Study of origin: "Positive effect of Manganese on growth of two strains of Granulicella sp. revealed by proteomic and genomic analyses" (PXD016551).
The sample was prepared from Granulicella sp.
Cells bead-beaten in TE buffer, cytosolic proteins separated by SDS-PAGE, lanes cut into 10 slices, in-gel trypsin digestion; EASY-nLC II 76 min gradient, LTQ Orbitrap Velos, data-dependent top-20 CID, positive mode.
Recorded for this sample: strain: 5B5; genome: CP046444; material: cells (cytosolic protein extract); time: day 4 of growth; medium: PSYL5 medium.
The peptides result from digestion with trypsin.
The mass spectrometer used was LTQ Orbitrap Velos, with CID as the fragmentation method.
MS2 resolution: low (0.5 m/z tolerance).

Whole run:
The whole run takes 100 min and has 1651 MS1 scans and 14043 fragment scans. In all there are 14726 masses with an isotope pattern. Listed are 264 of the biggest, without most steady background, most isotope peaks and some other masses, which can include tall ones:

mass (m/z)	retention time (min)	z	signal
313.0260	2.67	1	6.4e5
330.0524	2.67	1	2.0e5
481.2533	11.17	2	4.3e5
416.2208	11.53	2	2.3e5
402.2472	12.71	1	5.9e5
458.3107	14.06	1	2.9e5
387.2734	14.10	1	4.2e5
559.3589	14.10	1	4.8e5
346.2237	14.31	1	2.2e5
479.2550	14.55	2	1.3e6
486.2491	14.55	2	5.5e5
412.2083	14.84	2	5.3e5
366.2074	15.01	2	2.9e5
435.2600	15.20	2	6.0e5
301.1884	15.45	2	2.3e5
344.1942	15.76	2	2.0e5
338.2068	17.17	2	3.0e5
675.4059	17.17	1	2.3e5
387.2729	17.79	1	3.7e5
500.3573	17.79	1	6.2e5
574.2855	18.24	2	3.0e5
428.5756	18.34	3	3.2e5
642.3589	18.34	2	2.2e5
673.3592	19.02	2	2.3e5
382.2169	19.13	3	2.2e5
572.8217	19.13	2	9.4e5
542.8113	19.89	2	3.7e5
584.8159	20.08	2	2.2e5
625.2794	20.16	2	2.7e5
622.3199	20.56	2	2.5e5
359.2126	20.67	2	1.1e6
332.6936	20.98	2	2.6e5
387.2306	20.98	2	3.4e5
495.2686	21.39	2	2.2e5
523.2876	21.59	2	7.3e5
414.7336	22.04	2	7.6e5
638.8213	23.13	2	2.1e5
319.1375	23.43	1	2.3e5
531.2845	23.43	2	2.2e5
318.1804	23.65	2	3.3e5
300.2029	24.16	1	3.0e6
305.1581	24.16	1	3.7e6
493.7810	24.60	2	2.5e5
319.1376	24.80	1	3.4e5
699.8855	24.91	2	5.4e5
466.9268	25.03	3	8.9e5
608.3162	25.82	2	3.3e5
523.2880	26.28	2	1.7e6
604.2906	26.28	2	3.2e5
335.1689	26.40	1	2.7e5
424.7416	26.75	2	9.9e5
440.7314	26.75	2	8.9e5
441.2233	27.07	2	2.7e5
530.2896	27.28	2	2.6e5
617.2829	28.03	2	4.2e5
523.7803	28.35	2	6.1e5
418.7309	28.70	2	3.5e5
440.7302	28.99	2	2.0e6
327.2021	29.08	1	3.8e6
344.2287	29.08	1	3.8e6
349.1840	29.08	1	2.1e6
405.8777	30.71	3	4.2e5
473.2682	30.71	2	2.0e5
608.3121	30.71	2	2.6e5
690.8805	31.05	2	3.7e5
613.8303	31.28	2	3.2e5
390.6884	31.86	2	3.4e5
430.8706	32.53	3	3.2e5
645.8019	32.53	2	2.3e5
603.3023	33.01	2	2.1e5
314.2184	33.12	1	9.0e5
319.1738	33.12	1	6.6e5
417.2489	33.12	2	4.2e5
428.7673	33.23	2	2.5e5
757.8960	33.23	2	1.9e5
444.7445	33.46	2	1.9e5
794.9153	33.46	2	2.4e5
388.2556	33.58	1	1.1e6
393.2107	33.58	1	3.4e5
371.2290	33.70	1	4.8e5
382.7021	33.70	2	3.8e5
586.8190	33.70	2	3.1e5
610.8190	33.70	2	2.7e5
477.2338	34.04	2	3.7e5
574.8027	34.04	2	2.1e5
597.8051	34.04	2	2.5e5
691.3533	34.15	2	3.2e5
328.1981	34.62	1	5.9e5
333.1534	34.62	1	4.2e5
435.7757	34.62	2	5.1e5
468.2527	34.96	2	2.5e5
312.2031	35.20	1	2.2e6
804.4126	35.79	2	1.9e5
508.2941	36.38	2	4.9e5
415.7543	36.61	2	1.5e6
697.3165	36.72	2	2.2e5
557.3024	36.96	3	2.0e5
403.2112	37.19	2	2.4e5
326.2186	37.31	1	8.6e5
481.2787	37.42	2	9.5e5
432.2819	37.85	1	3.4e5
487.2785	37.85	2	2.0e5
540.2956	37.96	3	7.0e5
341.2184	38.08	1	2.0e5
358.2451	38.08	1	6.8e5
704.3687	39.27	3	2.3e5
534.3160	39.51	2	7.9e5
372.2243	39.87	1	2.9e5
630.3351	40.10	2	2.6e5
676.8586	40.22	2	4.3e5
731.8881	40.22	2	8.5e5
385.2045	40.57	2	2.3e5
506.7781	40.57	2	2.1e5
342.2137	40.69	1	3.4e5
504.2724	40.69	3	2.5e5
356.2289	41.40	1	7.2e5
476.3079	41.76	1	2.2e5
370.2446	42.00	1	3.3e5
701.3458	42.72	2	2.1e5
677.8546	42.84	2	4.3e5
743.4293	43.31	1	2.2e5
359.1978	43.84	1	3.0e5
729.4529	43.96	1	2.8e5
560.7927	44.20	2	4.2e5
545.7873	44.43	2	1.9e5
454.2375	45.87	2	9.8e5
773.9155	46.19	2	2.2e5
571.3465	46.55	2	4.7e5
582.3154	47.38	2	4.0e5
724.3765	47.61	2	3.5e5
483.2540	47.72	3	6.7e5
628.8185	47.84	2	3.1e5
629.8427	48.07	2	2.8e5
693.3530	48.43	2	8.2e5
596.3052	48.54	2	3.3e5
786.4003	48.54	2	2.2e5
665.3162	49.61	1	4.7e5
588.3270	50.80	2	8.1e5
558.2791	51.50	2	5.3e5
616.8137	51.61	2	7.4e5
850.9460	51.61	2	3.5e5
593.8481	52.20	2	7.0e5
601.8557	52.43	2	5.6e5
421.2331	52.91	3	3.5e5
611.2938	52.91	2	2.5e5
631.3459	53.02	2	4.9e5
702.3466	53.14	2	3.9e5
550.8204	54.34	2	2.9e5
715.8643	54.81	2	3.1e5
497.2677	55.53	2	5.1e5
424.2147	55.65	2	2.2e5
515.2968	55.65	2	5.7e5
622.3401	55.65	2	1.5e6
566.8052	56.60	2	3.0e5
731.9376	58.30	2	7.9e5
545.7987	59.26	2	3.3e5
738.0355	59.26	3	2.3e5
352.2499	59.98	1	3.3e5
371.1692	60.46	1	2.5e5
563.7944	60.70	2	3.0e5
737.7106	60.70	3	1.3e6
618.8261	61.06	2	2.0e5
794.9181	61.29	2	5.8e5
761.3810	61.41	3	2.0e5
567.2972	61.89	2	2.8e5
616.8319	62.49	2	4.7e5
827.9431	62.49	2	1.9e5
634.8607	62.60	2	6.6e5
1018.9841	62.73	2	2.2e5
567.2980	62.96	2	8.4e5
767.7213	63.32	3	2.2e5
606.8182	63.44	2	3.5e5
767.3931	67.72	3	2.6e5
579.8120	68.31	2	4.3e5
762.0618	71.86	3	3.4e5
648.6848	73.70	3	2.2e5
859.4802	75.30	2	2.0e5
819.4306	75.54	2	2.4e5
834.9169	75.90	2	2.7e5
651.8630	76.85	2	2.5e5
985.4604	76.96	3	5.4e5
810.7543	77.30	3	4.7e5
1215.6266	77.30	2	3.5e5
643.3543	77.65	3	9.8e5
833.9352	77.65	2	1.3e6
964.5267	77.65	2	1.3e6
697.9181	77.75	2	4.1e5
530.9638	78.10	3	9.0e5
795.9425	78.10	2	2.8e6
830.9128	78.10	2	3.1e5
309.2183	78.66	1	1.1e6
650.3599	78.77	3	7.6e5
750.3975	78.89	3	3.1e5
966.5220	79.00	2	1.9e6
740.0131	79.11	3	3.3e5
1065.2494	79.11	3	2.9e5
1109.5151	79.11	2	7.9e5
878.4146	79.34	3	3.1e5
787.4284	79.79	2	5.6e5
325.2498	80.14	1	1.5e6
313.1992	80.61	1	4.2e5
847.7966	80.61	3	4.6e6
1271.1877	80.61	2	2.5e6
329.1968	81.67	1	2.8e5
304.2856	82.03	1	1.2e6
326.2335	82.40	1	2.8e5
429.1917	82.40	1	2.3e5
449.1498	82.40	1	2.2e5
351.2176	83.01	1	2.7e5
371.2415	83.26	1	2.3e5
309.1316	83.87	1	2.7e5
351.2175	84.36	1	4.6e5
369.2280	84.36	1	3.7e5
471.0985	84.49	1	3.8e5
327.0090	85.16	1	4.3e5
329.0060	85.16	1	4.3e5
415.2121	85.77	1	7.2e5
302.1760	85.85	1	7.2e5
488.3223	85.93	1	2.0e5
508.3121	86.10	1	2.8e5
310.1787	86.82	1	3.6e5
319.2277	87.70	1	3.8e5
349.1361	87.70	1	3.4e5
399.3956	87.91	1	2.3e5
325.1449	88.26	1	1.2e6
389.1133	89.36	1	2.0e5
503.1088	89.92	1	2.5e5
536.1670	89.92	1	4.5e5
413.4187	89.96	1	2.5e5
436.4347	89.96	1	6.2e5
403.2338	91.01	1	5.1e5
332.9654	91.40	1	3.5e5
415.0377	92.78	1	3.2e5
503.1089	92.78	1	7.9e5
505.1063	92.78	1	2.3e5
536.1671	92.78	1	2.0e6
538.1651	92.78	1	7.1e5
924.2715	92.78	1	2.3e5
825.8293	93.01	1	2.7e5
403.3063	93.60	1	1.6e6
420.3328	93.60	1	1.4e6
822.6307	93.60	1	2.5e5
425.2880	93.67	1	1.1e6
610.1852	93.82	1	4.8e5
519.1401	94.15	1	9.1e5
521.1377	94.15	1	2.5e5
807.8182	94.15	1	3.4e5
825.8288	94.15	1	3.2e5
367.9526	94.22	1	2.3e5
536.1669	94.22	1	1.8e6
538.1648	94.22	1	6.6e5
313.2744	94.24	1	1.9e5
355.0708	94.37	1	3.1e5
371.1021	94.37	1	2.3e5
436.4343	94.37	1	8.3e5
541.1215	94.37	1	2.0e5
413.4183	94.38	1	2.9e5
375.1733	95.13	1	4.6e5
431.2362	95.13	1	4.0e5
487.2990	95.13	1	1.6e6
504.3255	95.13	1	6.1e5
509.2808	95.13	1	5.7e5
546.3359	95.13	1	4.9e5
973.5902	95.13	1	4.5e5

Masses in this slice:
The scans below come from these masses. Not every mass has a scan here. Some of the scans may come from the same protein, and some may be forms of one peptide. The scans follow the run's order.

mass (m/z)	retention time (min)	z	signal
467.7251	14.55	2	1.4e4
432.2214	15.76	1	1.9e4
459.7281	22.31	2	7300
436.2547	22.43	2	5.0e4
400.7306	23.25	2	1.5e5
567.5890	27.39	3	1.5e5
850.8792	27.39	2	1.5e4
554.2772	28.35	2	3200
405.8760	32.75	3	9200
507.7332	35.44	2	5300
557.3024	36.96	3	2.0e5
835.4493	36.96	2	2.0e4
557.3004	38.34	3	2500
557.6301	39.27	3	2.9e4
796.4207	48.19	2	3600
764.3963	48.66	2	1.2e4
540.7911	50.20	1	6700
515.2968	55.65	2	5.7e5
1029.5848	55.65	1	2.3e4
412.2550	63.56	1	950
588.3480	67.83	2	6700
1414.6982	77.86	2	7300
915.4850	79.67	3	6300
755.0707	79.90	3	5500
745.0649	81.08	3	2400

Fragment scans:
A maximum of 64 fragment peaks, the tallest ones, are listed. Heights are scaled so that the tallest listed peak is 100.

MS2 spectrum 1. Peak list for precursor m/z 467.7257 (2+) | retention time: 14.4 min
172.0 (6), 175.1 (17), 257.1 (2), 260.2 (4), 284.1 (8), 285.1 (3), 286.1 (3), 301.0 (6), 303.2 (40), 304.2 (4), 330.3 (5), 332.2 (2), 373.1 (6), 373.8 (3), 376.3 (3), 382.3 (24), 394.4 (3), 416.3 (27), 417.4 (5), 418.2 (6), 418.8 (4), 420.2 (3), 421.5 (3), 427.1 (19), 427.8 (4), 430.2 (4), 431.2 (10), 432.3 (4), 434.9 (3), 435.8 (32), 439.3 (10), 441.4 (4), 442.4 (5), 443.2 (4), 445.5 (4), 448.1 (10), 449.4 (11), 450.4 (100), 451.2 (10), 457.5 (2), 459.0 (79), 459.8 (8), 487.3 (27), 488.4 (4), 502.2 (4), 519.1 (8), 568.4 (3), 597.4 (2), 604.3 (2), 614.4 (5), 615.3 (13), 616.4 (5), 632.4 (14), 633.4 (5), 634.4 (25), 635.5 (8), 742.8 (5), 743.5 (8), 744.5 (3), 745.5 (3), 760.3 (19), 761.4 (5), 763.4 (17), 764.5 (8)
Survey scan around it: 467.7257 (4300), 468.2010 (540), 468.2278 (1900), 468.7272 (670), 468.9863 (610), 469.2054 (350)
Peaks accounted for:
175.1 → y1
303.2 → y2
416.3 → y3
487.3 → y4
634.4 → y5
763.4 → y6
382.3 → y6²⁺
439.3 → y7²⁺
172.0 → b2
301.0 → b3
448.1 → b4
519.1 → b5
632.4 → b6
760.3 → b7
286.1 → y2-NH3
284.1 → b3-NH3
430.2 → b4-H2O
431.2 → b4-NH3
502.2 → b5-NH3
420.2 → a4
604.3 → a6
459.0 → precursor-H2O²⁺
417.4 → y3 isotope
432.3 → b4-NH3 isotope
488.4 → y4 isotope
633.4 → b6 isotope
635.5 → y5 isotope
761.4 → b7 isotope
764.5 → y6 isotope
Proposed peptide: GNEM(ox)ALQR, 0.99
Protein: Chaperone protein DnaK (dnaK, A0A7W7ZFR0, Granulicella aggregans)

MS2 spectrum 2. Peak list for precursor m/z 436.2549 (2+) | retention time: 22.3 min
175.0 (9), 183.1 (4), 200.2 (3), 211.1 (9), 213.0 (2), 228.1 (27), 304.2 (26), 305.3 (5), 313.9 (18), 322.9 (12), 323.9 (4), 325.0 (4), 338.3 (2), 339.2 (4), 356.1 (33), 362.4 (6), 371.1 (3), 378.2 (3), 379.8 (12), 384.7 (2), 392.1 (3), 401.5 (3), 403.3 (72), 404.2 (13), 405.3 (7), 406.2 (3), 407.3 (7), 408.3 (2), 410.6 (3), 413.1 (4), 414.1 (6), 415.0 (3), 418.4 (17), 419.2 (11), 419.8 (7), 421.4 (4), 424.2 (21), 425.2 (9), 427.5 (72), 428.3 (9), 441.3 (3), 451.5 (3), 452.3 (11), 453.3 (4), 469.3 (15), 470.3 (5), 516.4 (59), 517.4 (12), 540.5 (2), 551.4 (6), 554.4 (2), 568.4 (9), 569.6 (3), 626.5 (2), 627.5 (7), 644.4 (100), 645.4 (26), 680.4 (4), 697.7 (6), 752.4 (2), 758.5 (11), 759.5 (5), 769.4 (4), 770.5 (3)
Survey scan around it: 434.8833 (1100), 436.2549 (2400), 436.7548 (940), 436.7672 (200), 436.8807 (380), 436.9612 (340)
Peaks accounted for:
175.0 → y1
304.2 → y2
403.3 → y3
516.4 → y4
644.4 → y5
322.9 → y5²⁺
758.5 → y6
379.8 → y6²⁺
228.1 → b2
356.1 → b3
469.3 → b4
568.4 → b5
627.5 → y5-NH3
313.9 → y5-H2O²⁺
211.1 → b2-NH3
338.3 → b3-H2O
339.2 → b3-NH3
452.3 → b4-NH3
551.4 → b5-NH3
680.4 → b6-NH3
200.2 → a2
441.3 → a4
427.5 → precursor-H2O²⁺
404.2 → y3 isotope
453.3 → b4-NH3 isotope
470.3 → b4 isotope
517.4 → y4 isotope
645.4 → y5 isotope
759.5 → y6 isotope
Proposed peptide: LNQIVER, 0.99
Protein: 50S ribosomal protein L30 (HDF16_000761, A0A7W7ZAB0, Granulicella aggregans)

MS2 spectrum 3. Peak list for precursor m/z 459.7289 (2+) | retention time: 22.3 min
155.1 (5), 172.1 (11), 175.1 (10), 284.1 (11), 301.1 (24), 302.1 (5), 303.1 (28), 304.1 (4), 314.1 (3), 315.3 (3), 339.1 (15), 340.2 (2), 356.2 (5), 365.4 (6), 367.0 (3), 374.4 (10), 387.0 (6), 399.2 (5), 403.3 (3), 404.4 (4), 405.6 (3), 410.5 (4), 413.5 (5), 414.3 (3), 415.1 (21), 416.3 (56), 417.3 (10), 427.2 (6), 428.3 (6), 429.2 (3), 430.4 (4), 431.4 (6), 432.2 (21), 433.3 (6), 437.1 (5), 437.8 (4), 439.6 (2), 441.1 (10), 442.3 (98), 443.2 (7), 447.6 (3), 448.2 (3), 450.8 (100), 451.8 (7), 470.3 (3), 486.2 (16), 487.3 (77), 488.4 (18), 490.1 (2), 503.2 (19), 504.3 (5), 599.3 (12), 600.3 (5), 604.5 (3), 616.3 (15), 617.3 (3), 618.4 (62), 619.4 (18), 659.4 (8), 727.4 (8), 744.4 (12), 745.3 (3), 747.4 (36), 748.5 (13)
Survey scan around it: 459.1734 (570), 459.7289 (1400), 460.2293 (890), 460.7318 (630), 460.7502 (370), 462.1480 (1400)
Compared with scan 1, the neutral mass is about 15.99 Da lighter. The peaks in common include that scan's b2, b3, y1, y2, y3 and y4. Moved by the same mass: that scan's b4 to 432.2, b5 to 503.2, b6 to 616.3, b7 to 744.4, y5 to 618.4.
Peaks accounted for:
175.1 → y1
303.1 → y2
416.3 → y3
487.3 → y4
618.4 → y5
747.4 → y6
374.4 → y6²⁺
172.1 → b2
301.1 → b3
432.2 → b4
503.2 → b5
616.3 → b6
744.4 → b7
470.3 → y4-NH3
155.1 → b2-NH3
284.1 → b3-NH3
415.1 → b4-NH3
486.2 → b5-NH3
599.3 → b6-NH3
727.4 → b7-NH3
450.8 → precursor-H2O²⁺
417.3 → y3 isotope
433.3 → b4 isotope
488.4 → y4 isotope
504.3 → b5 isotope
617.3 → b6 isotope
619.4 → y5 isotope
745.3 → b7 isotope
748.5 → y6 isotope
Proposed peptide: GNEMALQR, 0.99
Protein: Chaperone protein DnaK (dnaK, A0A7W7ZFR0, Granulicella aggregans)

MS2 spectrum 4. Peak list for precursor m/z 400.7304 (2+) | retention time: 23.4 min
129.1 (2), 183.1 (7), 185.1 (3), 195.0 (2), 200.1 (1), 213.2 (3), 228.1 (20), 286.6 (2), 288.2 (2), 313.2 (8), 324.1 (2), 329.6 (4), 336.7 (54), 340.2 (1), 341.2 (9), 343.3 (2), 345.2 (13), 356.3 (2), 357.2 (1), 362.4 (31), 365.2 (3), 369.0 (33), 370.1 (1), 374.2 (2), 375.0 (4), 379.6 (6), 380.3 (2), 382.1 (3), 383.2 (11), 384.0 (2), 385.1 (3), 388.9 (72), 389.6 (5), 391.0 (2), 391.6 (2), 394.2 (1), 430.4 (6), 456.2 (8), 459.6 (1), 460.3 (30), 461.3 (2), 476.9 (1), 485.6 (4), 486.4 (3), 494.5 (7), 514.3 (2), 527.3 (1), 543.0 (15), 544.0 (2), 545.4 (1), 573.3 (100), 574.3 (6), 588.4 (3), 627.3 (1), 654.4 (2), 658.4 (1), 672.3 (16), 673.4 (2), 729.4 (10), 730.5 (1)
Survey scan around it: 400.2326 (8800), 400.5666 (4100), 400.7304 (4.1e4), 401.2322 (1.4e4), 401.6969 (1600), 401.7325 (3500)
Peaks accounted for: none made
Proposed peptide: unassigned

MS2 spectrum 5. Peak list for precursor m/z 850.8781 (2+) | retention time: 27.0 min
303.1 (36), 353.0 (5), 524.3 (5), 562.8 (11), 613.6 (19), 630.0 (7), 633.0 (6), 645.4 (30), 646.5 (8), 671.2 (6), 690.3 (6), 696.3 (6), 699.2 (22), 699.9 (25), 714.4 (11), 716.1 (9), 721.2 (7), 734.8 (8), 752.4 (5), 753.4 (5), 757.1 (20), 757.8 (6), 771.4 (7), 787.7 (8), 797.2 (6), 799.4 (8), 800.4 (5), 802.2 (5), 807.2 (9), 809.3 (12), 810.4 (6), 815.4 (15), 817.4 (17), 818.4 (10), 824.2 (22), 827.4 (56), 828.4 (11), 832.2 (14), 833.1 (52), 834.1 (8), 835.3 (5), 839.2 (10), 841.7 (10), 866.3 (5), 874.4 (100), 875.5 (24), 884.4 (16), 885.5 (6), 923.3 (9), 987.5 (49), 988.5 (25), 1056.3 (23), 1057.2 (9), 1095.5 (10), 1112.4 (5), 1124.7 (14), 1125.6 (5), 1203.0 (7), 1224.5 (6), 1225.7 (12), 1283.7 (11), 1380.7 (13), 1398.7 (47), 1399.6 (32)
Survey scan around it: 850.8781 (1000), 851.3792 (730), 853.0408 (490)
Peaks accounted for:
303.1 → y2
645.4 → y5
817.4 → y7
874.4 → y8
987.5 → y9
1124.7 → y10
562.8 → y10²⁺
1225.7 → y11
613.6 → y11²⁺
757.1 → y14²⁺
714.4 → b7
827.4 → b8
884.4 → b9
1283.7 → b13
1398.7 → b14
696.3 → b7-H2O
809.3 → b8-H2O
866.3 → b9-H2O
1380.7 → y13-NH3 or b14-H2O
646.5 → y5 isotope
818.4 → y7 isotope
828.4 → b8 isotope
875.5 → y8 isotope
885.5 → b9 isotope
988.5 → y9 isotope
1125.6 → y10 isotope
1399.6 → b14 isotope
Proposed peptide: STN(deam)GDTHLGGDNLDQR, 0.99
Protein: Chaperone protein DnaK (dnaK, A0A7W7ZFR0, Granulicella aggregans)

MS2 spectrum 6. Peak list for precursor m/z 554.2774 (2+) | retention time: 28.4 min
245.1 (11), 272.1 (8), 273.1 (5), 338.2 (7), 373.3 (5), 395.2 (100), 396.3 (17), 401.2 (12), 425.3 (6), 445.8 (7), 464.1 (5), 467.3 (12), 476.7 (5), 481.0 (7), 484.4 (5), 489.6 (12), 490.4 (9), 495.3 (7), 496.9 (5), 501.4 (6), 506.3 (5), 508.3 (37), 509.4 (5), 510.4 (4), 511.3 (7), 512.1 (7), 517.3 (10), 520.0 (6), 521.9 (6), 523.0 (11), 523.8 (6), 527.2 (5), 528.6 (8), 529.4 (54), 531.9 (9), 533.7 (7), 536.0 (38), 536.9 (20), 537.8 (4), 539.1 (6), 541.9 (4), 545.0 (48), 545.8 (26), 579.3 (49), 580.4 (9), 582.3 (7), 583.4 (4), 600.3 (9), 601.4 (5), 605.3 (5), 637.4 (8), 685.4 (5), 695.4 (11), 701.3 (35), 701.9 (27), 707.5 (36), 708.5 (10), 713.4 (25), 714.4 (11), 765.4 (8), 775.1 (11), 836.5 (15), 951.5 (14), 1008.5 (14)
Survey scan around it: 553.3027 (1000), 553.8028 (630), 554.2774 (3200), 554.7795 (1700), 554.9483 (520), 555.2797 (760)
Peaks accounted for: none made
Proposed peptide: unknown

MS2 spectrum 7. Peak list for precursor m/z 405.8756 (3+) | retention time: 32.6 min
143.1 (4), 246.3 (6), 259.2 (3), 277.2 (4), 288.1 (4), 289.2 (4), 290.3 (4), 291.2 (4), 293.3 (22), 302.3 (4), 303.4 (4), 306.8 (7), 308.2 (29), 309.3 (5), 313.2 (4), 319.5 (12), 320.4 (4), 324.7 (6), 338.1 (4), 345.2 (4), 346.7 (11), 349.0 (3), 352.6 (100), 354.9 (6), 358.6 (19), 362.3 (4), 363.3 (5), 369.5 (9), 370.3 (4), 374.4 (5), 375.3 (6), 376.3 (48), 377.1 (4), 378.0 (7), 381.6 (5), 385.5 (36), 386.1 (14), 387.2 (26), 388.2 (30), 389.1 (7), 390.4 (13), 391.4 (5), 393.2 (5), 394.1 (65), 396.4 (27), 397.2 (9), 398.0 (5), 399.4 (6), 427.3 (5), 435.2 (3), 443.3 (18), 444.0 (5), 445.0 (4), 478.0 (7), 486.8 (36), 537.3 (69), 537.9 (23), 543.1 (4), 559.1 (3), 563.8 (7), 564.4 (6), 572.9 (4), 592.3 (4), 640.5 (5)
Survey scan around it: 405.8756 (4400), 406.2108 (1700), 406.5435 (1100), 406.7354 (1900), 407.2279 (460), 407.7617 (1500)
Peaks accounted for: none made
Proposed peptide: none found

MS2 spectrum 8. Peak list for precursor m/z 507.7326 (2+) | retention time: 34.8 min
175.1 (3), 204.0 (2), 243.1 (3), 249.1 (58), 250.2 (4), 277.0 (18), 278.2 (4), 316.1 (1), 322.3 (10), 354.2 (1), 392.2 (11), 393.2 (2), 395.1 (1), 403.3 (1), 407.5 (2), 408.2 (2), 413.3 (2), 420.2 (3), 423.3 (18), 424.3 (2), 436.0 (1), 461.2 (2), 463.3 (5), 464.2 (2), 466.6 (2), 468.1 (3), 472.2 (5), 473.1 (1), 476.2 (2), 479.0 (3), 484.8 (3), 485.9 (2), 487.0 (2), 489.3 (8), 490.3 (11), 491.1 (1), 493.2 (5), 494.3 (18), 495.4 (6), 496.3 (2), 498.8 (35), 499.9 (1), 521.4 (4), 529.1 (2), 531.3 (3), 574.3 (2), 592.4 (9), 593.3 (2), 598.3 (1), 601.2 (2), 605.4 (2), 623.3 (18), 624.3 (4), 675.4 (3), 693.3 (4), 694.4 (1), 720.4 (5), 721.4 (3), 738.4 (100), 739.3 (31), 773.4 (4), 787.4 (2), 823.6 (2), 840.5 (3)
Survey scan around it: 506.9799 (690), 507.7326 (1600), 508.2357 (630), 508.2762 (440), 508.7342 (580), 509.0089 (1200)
Peaks accounted for:
175.1 → y1
322.3 → y2
423.3 → y3
623.3 → y5
738.4 → y6
277.0 → b2
392.2 → b3
479.0 → b4
592.4 → b5
693.3 → b6
840.5 → b7
605.4 → y5-H2O
720.4 → y6-H2O
461.2 → b4-H2O
675.4 → b6-H2O
249.1 → a2
498.8 → precursor-H2O²⁺
393.2 → b3 isotope
424.3 → y3 isotope
593.3 → b5 isotope
624.3 → y5 isotope
694.4 → b6 isotope
739.3 → y6 isotope
Proposed peptide: (ac)-M(ox)SDSLTFR, 0.99
Protein: Chromosome initiation inhibitor (GRAN_4730, A0A4V1L540, Granulicella sibirica)

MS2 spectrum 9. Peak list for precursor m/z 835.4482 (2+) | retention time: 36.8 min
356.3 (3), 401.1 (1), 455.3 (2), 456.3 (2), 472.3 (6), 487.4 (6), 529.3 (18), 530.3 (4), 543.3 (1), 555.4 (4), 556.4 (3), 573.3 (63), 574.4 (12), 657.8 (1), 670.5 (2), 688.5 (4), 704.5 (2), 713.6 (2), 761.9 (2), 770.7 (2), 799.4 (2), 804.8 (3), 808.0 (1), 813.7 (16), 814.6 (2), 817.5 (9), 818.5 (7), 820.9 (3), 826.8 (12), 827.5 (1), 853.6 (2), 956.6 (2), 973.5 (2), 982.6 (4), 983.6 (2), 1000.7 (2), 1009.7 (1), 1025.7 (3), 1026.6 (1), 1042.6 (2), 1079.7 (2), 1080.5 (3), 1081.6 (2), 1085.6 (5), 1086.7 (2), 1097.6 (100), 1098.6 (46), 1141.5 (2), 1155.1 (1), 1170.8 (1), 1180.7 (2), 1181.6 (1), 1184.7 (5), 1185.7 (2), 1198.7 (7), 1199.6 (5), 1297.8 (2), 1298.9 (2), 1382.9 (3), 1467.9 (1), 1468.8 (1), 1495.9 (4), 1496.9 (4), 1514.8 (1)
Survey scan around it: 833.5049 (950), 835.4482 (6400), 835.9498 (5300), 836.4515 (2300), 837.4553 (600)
Peaks accounted for:
472.3 → y4
573.3 → y5
688.5 → y6
817.5 → y7
973.5 → y8
487.4 → y8²⁺
356.3 → b3
853.6 → b7
982.6 → b8
1097.6 → b9
1198.7 → b10
1382.9 → b12
1495.9 → b13
555.4 → y5-H2O
799.4 → y7-H2O
956.6 → y8-NH3
1085.6 → y9-NH3
1184.7 → y10-NH3
1080.5 → b9-NH3
826.8 → precursor-H2O²⁺
574.4 → y5 isotope
983.6 → b8 isotope
1081.6 → b9-NH3 isotope
1086.7 → y9-NH3 isotope
1098.6 → b9 isotope
1185.7 → y10-NH3 isotope
1199.6 → b10 isotope
1496.9 → b13 isotope
Proposed peptide: LNQIVEREDTPSIR, 0.99
Protein: 50S ribosomal protein L30 (HDF16_000761, A0A7W7ZAB0, Granulicella aggregans)

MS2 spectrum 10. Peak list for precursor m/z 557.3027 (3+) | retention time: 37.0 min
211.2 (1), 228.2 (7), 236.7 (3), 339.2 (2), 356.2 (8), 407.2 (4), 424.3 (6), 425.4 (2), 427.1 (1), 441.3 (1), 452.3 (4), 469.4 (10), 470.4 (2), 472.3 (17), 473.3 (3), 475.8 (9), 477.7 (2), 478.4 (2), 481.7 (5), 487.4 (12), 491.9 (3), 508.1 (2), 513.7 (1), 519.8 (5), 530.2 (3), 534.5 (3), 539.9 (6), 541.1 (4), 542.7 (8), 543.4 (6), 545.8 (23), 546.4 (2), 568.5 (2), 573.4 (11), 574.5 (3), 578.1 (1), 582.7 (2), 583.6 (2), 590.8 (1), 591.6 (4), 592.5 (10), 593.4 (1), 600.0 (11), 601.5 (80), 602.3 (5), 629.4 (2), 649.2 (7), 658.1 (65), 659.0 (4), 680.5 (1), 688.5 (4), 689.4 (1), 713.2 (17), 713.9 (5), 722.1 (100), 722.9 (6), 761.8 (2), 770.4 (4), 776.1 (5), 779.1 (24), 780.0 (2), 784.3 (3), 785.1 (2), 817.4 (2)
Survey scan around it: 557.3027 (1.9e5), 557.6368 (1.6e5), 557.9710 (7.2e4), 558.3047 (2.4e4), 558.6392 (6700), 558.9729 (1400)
Same neutral mass as scan 9, at another charge and at about the same time. The peaks in common include that scan's b3, y4, y5, y6, y7 and y8²⁺.
Peaks accounted for:
472.3 → y4
236.7 → y4²⁺
573.4 → y5
688.5 → y6
817.4 → y7
487.4 → y8²⁺
601.5 → y10²⁺
658.1 → y11²⁺
722.1 → y12²⁺
779.1 → y13²⁺
228.2 → b2
356.2 → b3
469.4 → b4
491.9 → b8²⁺
600.0 → b10²⁺
592.5 → y10-H2O²⁺
339.2 → b3-NH3
452.3 → b4-NH3
470.4 → b4 isotope
473.3 → y4 isotope
574.5 → y5 isotope
689.4 → y6 isotope
Proposed peptide: LNQIVEREDTPSIR, 0.99
Protein: 50S ribosomal protein L30 (HDF16_000761, A0A7W7ZAB0, Granulicella aggregans)

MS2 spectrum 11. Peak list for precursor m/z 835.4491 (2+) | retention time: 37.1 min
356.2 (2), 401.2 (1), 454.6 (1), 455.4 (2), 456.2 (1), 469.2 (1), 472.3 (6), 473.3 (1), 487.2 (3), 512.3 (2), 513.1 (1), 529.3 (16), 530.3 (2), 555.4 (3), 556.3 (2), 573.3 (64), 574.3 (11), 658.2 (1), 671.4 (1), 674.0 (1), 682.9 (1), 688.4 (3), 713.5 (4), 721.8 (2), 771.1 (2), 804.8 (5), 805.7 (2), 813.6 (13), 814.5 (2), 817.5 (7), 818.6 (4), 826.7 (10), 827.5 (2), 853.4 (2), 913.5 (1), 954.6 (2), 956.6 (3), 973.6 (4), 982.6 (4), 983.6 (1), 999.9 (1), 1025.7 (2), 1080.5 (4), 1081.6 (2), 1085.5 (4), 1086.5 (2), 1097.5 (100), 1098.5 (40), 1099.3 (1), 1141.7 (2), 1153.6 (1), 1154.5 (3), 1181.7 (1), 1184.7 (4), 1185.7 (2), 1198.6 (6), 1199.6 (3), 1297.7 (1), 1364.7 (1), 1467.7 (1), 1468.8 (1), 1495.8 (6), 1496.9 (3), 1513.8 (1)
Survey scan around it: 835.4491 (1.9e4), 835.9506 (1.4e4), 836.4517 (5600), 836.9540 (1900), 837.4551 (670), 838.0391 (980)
The same precursor as scan 9 and at about the same time. The peaks in common include scan 9's b9, b10, b13, y4, y5, y6, y7 and y8.
Peaks accounted for:
472.3 → y4
573.3 → y5
688.4 → y6
817.5 → y7
973.6 → y8
356.2 → b3
982.6 → b8
1097.5 → b9
1198.6 → b10
1495.8 → b13
555.4 → y5-H2O
956.6 → y8-NH3
1085.5 → y9-NH3
1184.7 → y10-NH3
1080.5 → b9-NH3
954.6 → a8
826.7 → precursor-H2O²⁺
473.3 → y4 isotope
574.3 → y5 isotope
818.6 → y7 isotope
983.6 → b8 isotope
1081.6 → b9-NH3 isotope
1086.5 → y9-NH3 isotope
1098.5 → b9 isotope
1185.7 → y10-NH3 isotope
1199.6 → b10 isotope
1496.9 → b13 isotope
Proposed peptide: LNQIVEREDTPSIR, 0.99
Protein: 50S ribosomal protein L30 (HDF16_000761, A0A7W7ZAB0, Granulicella aggregans)

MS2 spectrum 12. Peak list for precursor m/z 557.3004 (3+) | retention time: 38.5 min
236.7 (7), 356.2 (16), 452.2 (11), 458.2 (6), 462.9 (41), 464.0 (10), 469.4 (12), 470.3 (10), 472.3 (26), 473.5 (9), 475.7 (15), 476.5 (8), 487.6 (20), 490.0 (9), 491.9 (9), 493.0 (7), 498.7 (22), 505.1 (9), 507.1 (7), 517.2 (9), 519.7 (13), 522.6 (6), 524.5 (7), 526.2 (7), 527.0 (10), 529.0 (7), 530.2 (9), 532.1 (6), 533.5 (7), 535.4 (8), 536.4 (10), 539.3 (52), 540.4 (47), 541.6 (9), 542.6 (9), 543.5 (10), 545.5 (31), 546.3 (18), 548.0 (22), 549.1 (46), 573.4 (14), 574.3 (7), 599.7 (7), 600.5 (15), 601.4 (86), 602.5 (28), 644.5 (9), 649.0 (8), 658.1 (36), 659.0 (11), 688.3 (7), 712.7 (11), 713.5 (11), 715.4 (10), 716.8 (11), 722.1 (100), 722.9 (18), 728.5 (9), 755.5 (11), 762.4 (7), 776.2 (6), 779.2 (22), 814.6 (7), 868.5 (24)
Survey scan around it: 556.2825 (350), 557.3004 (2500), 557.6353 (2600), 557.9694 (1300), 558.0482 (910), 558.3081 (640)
The same neutral mass as scan 9, at another charge, but 2 min later. The peaks in common include that scan's b3, y4, y5, y6 and y8²⁺.
Peaks accounted for:
472.3 → y4
236.7 → y4²⁺
573.4 → y5
688.3 → y6
487.6 → y8²⁺
601.4 → y10²⁺
658.1 → y11²⁺
722.1 → y12²⁺
779.2 → y13²⁺
356.2 → b3
469.4 → b4
491.9 → b8²⁺
549.1 → b9²⁺
599.7 → b10²⁺
452.2 → b4-NH3
Proposed peptide: LNQIVEREDTPSIR, 0.99
Protein: 50S ribosomal protein L30 (HDF16_000761, A0A7W7ZAB0, Granulicella aggregans)

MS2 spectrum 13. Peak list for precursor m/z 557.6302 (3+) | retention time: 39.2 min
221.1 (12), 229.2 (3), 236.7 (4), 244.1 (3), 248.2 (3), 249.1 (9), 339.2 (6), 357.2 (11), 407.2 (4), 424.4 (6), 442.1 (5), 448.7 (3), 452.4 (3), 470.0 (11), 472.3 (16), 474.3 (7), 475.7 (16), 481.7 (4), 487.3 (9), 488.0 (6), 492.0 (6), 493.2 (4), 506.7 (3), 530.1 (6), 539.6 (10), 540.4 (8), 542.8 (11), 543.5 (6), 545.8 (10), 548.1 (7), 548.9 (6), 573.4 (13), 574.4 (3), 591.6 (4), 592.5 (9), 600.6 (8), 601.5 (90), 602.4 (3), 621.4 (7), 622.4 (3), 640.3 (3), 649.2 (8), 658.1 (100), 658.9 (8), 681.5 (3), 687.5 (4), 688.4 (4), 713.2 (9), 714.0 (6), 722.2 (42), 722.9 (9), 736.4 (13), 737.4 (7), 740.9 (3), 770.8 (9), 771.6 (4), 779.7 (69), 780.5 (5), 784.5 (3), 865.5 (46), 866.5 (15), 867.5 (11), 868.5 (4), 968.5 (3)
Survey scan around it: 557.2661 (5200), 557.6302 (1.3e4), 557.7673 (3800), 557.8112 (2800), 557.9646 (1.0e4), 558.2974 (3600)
Against scan 10, this peptide measures about 0.98 Da heavier. Shared peaks include that scan's y4, y5, y6, y8²⁺, y10²⁺, y11²⁺ and y12²⁺.
Peaks accounted for:
472.3 → y4
573.4 → y5
688.4 → y6
487.3 → y8²⁺
601.5 → y10²⁺
658.1 → y11²⁺
722.2 → y12²⁺
779.7 → y13²⁺
229.2 → b2
357.2 → b3
470.0 → b4
542.8 → y9-H2O²⁺
339.2 → b3-H2O
649.2 → b11²⁺ or y11-H2O²⁺
574.4 → y5 isotope
Proposed peptide: LN(deam)QIVEREDTPSIR, 0.95
Protein: 50S ribosomal protein L30 (HDF16_000761, A0A7W7ZAB0, Granulicella aggregans)

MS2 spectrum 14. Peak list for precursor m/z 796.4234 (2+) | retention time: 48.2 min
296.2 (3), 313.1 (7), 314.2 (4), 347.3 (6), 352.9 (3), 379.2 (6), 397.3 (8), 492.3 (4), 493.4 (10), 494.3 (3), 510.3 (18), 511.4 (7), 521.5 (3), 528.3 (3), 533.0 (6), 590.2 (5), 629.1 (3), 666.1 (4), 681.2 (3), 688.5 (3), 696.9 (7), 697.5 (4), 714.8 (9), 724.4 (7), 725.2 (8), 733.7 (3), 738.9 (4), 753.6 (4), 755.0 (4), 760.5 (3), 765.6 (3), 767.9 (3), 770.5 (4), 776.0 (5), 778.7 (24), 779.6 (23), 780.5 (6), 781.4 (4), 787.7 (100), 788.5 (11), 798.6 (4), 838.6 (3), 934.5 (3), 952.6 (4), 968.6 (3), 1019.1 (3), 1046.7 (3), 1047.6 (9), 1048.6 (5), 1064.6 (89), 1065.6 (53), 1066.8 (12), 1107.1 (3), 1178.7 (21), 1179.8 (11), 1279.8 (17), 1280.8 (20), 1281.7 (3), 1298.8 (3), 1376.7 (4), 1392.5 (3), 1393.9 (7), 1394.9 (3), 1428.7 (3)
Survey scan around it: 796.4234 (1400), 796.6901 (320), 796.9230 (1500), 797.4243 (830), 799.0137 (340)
Peaks accounted for: none made
Proposed peptide: unidentified

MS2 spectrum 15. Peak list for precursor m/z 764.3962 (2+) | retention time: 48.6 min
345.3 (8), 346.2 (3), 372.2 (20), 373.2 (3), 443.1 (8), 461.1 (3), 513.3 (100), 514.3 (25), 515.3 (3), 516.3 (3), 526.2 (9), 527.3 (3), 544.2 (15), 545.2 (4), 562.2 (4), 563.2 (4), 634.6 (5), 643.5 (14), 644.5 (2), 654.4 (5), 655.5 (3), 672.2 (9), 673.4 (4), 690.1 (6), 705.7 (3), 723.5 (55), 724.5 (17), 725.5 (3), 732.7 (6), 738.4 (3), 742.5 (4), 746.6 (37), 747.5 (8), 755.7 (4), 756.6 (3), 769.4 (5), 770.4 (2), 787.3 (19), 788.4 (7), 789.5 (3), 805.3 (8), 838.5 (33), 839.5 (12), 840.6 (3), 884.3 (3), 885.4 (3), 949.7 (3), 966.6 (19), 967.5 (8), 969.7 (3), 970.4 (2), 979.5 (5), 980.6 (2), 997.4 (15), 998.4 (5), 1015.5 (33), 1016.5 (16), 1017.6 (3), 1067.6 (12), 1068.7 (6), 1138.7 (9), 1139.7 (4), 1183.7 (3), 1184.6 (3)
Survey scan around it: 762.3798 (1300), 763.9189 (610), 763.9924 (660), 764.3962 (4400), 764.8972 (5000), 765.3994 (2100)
Peaks accounted for:
345.3 → y3
513.3 → y5
723.5 → y7
838.5 → y8
966.6 → y9
1067.6 → y10
643.5 → y12²⁺
562.2 → b5
805.3 → b7
1015.5 → b9
1183.7 → b11
544.2 → b5-H2O
672.2 → b6-H2O
787.3 → b7-H2O
884.3 → b8-H2O
885.4 → b8-NH3
997.4 → b9-H2O
514.3 → y5 isotope
545.2 → b5-H2O isotope
724.5 → y7 isotope
839.5 → y8 isotope
967.5 → y9 isotope
1016.5 → b9 isotope
1068.7 → y10 isotope
Proposed peptide: EIMSTQDPIPAGLR, 0.99
Protein: Iron-sulfur cluster assembly accessory protein (HDF16_004303, A0A7W7ZGU2, Granulicella aggregans)

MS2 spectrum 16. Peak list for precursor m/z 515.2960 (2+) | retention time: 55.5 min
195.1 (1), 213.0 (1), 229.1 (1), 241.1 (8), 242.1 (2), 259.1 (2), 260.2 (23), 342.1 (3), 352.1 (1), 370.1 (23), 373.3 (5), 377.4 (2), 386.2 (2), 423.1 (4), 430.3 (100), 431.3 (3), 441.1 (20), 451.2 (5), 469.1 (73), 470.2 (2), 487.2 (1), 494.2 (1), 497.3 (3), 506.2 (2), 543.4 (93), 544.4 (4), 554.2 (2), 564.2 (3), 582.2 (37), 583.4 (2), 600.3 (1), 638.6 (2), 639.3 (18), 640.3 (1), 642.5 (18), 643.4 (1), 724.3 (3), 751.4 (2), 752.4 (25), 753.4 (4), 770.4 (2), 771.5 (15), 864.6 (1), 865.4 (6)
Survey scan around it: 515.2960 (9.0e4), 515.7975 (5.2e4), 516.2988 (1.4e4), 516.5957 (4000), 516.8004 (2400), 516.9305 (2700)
Peaks accounted for:
260.2 → y2
373.3 → y3
430.3 → y4
543.4 → y5
642.5 → y6
771.5 → y7
386.2 → y7²⁺
259.1 → b2
487.2 → b4
600.3 → b5
770.4 → b7
241.1 → b2-H2O
370.1 → b3-H2O
469.1 → b4-H2O
582.2 → b5-H2O
639.3 → b6-H2O
752.4 → b7-H2O
865.4 → b8-H2O
431.3 → y4 isotope
544.4 → y5 isotope
583.4 → b5-H2O isotope
640.3 → b6-H2O isotope
643.4 → y6 isotope
Proposed peptide: EEEVLGILK, 0.99
Protein: Co-chaperonin GroES (groES, A0A7W8E5M4, Granulicella aggregans)

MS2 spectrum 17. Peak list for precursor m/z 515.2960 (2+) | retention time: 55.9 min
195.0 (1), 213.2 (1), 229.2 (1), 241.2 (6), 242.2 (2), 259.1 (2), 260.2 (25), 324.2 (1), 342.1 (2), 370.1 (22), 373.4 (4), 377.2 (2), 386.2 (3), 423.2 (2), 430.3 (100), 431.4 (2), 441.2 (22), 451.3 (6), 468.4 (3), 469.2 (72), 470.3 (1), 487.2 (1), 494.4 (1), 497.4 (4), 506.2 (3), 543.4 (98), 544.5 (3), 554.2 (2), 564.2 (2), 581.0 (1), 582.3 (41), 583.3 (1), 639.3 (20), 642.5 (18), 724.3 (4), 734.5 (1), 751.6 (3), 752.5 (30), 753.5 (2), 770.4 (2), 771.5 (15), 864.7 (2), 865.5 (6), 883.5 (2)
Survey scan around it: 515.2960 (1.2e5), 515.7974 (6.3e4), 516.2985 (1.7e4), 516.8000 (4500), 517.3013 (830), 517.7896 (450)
The same precursor as scan 16 and at about the same time. Shared peaks include that scan's b7, y2, y3, y4, y5, y6, y7 and y7²⁺.
Peaks accounted for:
260.2 → y2
373.4 → y3
430.3 → y4
543.4 → y5
642.5 → y6
771.5 → y7
386.2 → y7²⁺
259.1 → b2
487.2 → b4
770.4 → b7
241.2 → b2-H2O
370.1 → b3-H2O
469.2 → b4-H2O
582.3 → b5-H2O
639.3 → b6-H2O
752.5 → b7-H2O
865.5 → b8-H2O
506.2 → precursor-H2O²⁺
431.4 → y4 isotope
470.3 → b4-H2O isotope
544.5 → y5 isotope
583.3 → b5-H2O isotope
Proposed peptide: EEEVLGILK, 0.99
Protein: Co-chaperonin GroES (groES, A0A7W8E5M4, Granulicella aggregans)

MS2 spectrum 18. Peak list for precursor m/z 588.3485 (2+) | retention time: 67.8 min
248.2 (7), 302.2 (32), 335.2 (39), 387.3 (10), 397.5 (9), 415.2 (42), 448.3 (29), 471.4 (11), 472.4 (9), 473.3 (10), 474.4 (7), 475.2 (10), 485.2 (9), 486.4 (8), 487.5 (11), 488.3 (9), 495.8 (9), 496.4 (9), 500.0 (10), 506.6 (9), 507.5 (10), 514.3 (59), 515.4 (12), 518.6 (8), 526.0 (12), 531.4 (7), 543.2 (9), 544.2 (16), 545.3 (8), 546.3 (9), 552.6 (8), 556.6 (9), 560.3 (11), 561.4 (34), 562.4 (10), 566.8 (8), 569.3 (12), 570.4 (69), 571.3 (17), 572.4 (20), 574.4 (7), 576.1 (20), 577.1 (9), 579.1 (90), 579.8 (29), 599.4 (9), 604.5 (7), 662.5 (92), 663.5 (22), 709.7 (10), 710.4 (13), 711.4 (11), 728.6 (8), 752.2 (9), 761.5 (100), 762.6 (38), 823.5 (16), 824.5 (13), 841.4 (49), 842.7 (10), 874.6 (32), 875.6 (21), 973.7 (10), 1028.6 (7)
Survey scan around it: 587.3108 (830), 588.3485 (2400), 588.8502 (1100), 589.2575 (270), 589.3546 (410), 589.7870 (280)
Peaks accounted for:
248.2 → y2
335.2 → y3
448.3 → y4
561.4 → y5
662.5 → y6
761.5 → y7
874.6 → y8
973.7 → y9
487.5 → y9²⁺
302.2 → b3
415.2 → b4
514.3 → b5
728.6 → b7
841.4 → b8
710.4 → b7-H2O
823.5 → b8-H2O
387.3 → a4
579.1 → precursor-H2O²⁺
515.4 → b5 isotope
562.4 → y5 isotope
663.5 → y6 isotope
762.6 → y7 isotope
875.6 → y8 isotope
Proposed peptide: SDVLVTILSTK, 0.99
Protein: Uncharacterized protein (HDF16_002379, A0A7W7ZDC9, Granulicella aggregans)

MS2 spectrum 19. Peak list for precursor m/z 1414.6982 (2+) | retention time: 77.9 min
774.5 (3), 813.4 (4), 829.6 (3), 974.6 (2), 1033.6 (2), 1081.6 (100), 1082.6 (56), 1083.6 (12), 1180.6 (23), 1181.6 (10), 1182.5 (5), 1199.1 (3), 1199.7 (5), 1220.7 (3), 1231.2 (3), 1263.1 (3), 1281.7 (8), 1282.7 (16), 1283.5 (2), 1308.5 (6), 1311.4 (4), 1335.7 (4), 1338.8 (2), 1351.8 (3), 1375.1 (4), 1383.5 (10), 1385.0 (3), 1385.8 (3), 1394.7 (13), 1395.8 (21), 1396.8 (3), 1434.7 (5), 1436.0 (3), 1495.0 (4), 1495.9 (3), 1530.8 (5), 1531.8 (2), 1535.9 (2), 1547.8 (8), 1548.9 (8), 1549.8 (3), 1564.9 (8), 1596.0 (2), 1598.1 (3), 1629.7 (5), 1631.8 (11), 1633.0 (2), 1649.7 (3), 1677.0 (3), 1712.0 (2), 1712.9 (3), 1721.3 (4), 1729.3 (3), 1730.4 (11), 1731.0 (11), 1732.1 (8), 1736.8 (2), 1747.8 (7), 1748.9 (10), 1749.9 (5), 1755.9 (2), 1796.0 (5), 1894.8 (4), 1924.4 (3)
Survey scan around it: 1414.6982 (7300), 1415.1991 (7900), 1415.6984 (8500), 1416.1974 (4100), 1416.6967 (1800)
Peaks accounted for:
1081.6 → y9
1180.6 → y10
1281.7 → y11
1394.7 → y12
1564.9 → y14
1335.7 → b13
1434.7 → b14
1547.8 → b15
1747.8 → b17
1530.8 → b15-NH3
1631.8 → b16-NH3
1731.0 → b17-NH3
1082.6 → y9 isotope
1181.6 → y10 isotope
1531.8 → b15-NH3 isotope
1548.9 → b15 isotope
1633.0 → b16-NH3 isotope
1732.1 → b17-NH3 isotope
Proposed peptide: AAEDYLGQSVTEAVITVPAYFNDAQR, 0.90
Protein: Chaperone protein DnaK (dnaK, A0A7W7ZFR0, Granulicella aggregans)

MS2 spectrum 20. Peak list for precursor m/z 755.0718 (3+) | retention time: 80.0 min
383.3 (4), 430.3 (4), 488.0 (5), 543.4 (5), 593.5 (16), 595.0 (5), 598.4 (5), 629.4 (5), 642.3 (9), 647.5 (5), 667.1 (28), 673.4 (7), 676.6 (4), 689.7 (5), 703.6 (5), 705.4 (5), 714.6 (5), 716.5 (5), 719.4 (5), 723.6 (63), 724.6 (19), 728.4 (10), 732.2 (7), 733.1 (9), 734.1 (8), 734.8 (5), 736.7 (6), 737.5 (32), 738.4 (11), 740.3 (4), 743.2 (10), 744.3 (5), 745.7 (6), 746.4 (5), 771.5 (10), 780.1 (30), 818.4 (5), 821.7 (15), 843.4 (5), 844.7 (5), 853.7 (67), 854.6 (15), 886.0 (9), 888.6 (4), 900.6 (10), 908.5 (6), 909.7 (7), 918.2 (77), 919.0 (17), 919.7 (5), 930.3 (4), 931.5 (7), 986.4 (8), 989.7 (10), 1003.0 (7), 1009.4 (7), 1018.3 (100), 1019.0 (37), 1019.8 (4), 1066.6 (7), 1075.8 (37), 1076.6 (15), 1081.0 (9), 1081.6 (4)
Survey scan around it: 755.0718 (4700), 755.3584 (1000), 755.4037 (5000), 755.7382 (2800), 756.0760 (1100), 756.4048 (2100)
Compared with scan 16, the neutral mass is about 1233.62 Da heavier. The peaks in common include scan 16's y4, y5, y6 and y7.
Peaks accounted for:
430.3 → y4
543.4 → y5
642.3 → y6
771.5 → y7
900.6 → y8
593.5 → y10²⁺
667.1 → y11²⁺
723.6 → y12²⁺
780.1 → y13²⁺
853.7 → y14²⁺
918.2 → y15²⁺
989.7 → y16²⁺
1018.3 → y17²⁺
1075.8 → y18²⁺
705.4 → b6
818.4 → b7
931.5 → b8
Proposed peptide: LDGE(me)EFLIM(ox)REEEVLGILK, 0.75; or LDGEE(me)FLIM(ox)REEEVLGILK, 0.10; or anything else, 0.15
Protein: Co-chaperonin GroES (groES, A0A7W8E5M4, Granulicella aggregans)

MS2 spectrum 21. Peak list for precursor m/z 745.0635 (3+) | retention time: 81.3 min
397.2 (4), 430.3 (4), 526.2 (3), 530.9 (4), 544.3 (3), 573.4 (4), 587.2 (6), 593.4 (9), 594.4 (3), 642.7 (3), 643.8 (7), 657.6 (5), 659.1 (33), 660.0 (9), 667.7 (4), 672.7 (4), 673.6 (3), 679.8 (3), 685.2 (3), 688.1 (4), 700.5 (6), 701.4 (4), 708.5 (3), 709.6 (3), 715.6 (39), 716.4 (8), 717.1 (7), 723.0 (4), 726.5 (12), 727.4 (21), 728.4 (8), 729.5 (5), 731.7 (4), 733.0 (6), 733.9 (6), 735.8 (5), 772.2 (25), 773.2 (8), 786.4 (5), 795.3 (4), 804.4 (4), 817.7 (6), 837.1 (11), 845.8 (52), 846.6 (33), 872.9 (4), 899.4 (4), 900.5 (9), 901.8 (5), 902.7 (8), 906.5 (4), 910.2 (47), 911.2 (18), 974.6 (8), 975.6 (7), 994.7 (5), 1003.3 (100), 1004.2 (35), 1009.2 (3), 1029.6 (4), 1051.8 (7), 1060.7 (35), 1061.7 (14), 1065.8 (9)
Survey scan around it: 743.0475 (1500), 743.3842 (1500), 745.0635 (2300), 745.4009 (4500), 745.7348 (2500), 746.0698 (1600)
Peaks accounted for:
430.3 → y4
900.5 → y8
1029.6 → y9
593.4 → y10²⁺
659.1 → y11²⁺
715.6 → y12²⁺
772.2 → y13²⁺
910.2 → y15²⁺
974.6 → y16²⁺
1003.3 → y17²⁺
1060.7 → y18²⁺
544.3 → b5
804.4 → b7
397.2 → b4-H2O
899.4 → b8-H2O
837.1 → b14-H2O²⁺ or y14-NH3²⁺
845.8 → y14²⁺ or b14²⁺
Proposed peptide: LDGEEFLIMREEEVLGILK, 0.99
Protein: Co-chaperonin GroES (groES, A0A7W8E5M4, Granulicella aggregans)

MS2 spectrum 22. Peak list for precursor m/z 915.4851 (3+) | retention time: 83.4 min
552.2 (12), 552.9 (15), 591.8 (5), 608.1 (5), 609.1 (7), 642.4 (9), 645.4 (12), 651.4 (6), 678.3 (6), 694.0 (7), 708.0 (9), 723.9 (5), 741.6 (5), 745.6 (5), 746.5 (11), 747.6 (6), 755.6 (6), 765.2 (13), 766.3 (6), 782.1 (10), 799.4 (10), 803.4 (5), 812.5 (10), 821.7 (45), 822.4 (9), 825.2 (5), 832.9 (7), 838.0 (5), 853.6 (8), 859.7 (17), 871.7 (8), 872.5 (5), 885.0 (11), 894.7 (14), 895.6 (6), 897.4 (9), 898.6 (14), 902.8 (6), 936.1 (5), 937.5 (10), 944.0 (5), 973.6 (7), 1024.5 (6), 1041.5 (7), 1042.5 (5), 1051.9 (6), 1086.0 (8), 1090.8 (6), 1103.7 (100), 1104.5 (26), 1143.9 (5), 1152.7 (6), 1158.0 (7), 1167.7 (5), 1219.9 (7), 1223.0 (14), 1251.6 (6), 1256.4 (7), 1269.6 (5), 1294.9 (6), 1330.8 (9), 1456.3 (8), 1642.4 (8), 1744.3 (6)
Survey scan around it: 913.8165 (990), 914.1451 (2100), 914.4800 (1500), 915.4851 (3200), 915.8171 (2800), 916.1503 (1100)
Peaks accounted for:
645.4 → y7
746.5 → y8
859.7 → y9
1103.7 → y11
609.1 → y12²⁺
1330.8 → y13
642.4 → b6
651.4 → b12²⁺
708.0 → b13²⁺
765.2 → b14²⁺
821.7 → b15²⁺
1223.0 → b23²⁺
812.5 → b15-H2O²⁺
747.6 → y8 isotope
1104.5 → y11 isotope
Proposed peptide: AKIELSTAQESE(me)INLPFITADASGPK, 0.20; or AKIELSTAQE(me)SEINLPFITADASGPK, 0.10; or anything else, 0.70
Protein: Chaperone protein DnaK (dnaK, A0A7W7ZFR0, Granulicella aggregans), if the peptide is right

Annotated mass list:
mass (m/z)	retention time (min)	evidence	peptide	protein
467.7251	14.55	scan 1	GNEM(ox)ALQR	dnaK
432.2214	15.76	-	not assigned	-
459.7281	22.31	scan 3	GNEMALQR	dnaK
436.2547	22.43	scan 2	LNQIVER	50S ribosomal protein L30 (A0A7W7ZAB0)
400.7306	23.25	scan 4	not assigned	-
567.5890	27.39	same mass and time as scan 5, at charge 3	STN(deam)GDTHLGGDNLDQR	dnaK
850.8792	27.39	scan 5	STN(deam)GDTHLGGDNLDQR	dnaK
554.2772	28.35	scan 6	not assigned	-
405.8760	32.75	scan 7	not assigned	-
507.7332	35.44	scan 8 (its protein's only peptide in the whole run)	(ac)-M(ox)SDSLTFR	Chromosome initiation inhibitor (A0A4V1L540) (rests on one peptide)
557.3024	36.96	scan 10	LNQIVEREDTPSIR	50S ribosomal protein L30 (A0A7W7ZAB0)
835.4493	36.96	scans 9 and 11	LNQIVEREDTPSIR	50S ribosomal protein L30 (A0A7W7ZAB0)
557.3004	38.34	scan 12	LNQIVEREDTPSIR	50S ribosomal protein L30 (A0A7W7ZAB0)
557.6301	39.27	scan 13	LN(deam)QIVEREDTPSIR	50S ribosomal protein L30 (A0A7W7ZAB0)
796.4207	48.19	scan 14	not assigned	-
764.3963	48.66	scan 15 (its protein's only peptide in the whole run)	EIMSTQDPIPAGLR	Iron-sulfur cluster assembly accessory protein (A0A7W7ZGU2) (rests on one peptide)
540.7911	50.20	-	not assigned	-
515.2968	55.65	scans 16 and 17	EEEVLGILK	groES
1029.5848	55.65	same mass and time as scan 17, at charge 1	EEEVLGILK	groES
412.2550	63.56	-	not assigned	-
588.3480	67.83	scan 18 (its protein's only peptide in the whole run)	SDVLVTILSTK	Uncharacterized protein (A0A7W7ZDC9) (rests on one peptide)
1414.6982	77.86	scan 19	AAEDYLGQSVTEAVITVPAYFNDAQR	dnaK
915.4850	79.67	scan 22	AKIELSTAQESE(me)INLPFITADASGPK (only a guess)	dnaK, if the peptide is right
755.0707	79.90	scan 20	LDGE(me)EFLIM(ox)REEEVLGILK (site uncertain)	groES
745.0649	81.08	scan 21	LDGEEFLIMREEEVLGILK	groES

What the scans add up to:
- Scans 1, 3, 5 and 19: 3 peptides of Chaperone protein DnaK (dnaK, A0A7W7ZFR0, Granulicella aggregans). These scans cover residues 123-148, 212-227 and 248-255 of its 637 residues. Scan 22 may belong here too.
- Scans 2, 9, 10, 11, 12 and 13: 2 peptides of 50S ribosomal protein L30 (HDF16_000761, A0A7W7ZAB0, Granulicella aggregans). These scans cover residues 37-50 of its 63 residues.
- Scans 16, 17, 20 and 21: 2 peptides of Co-chaperonin GroES (groES, A0A7W8E5M4, Granulicella aggregans). These scans cover residues 80-98 of its 99 residues.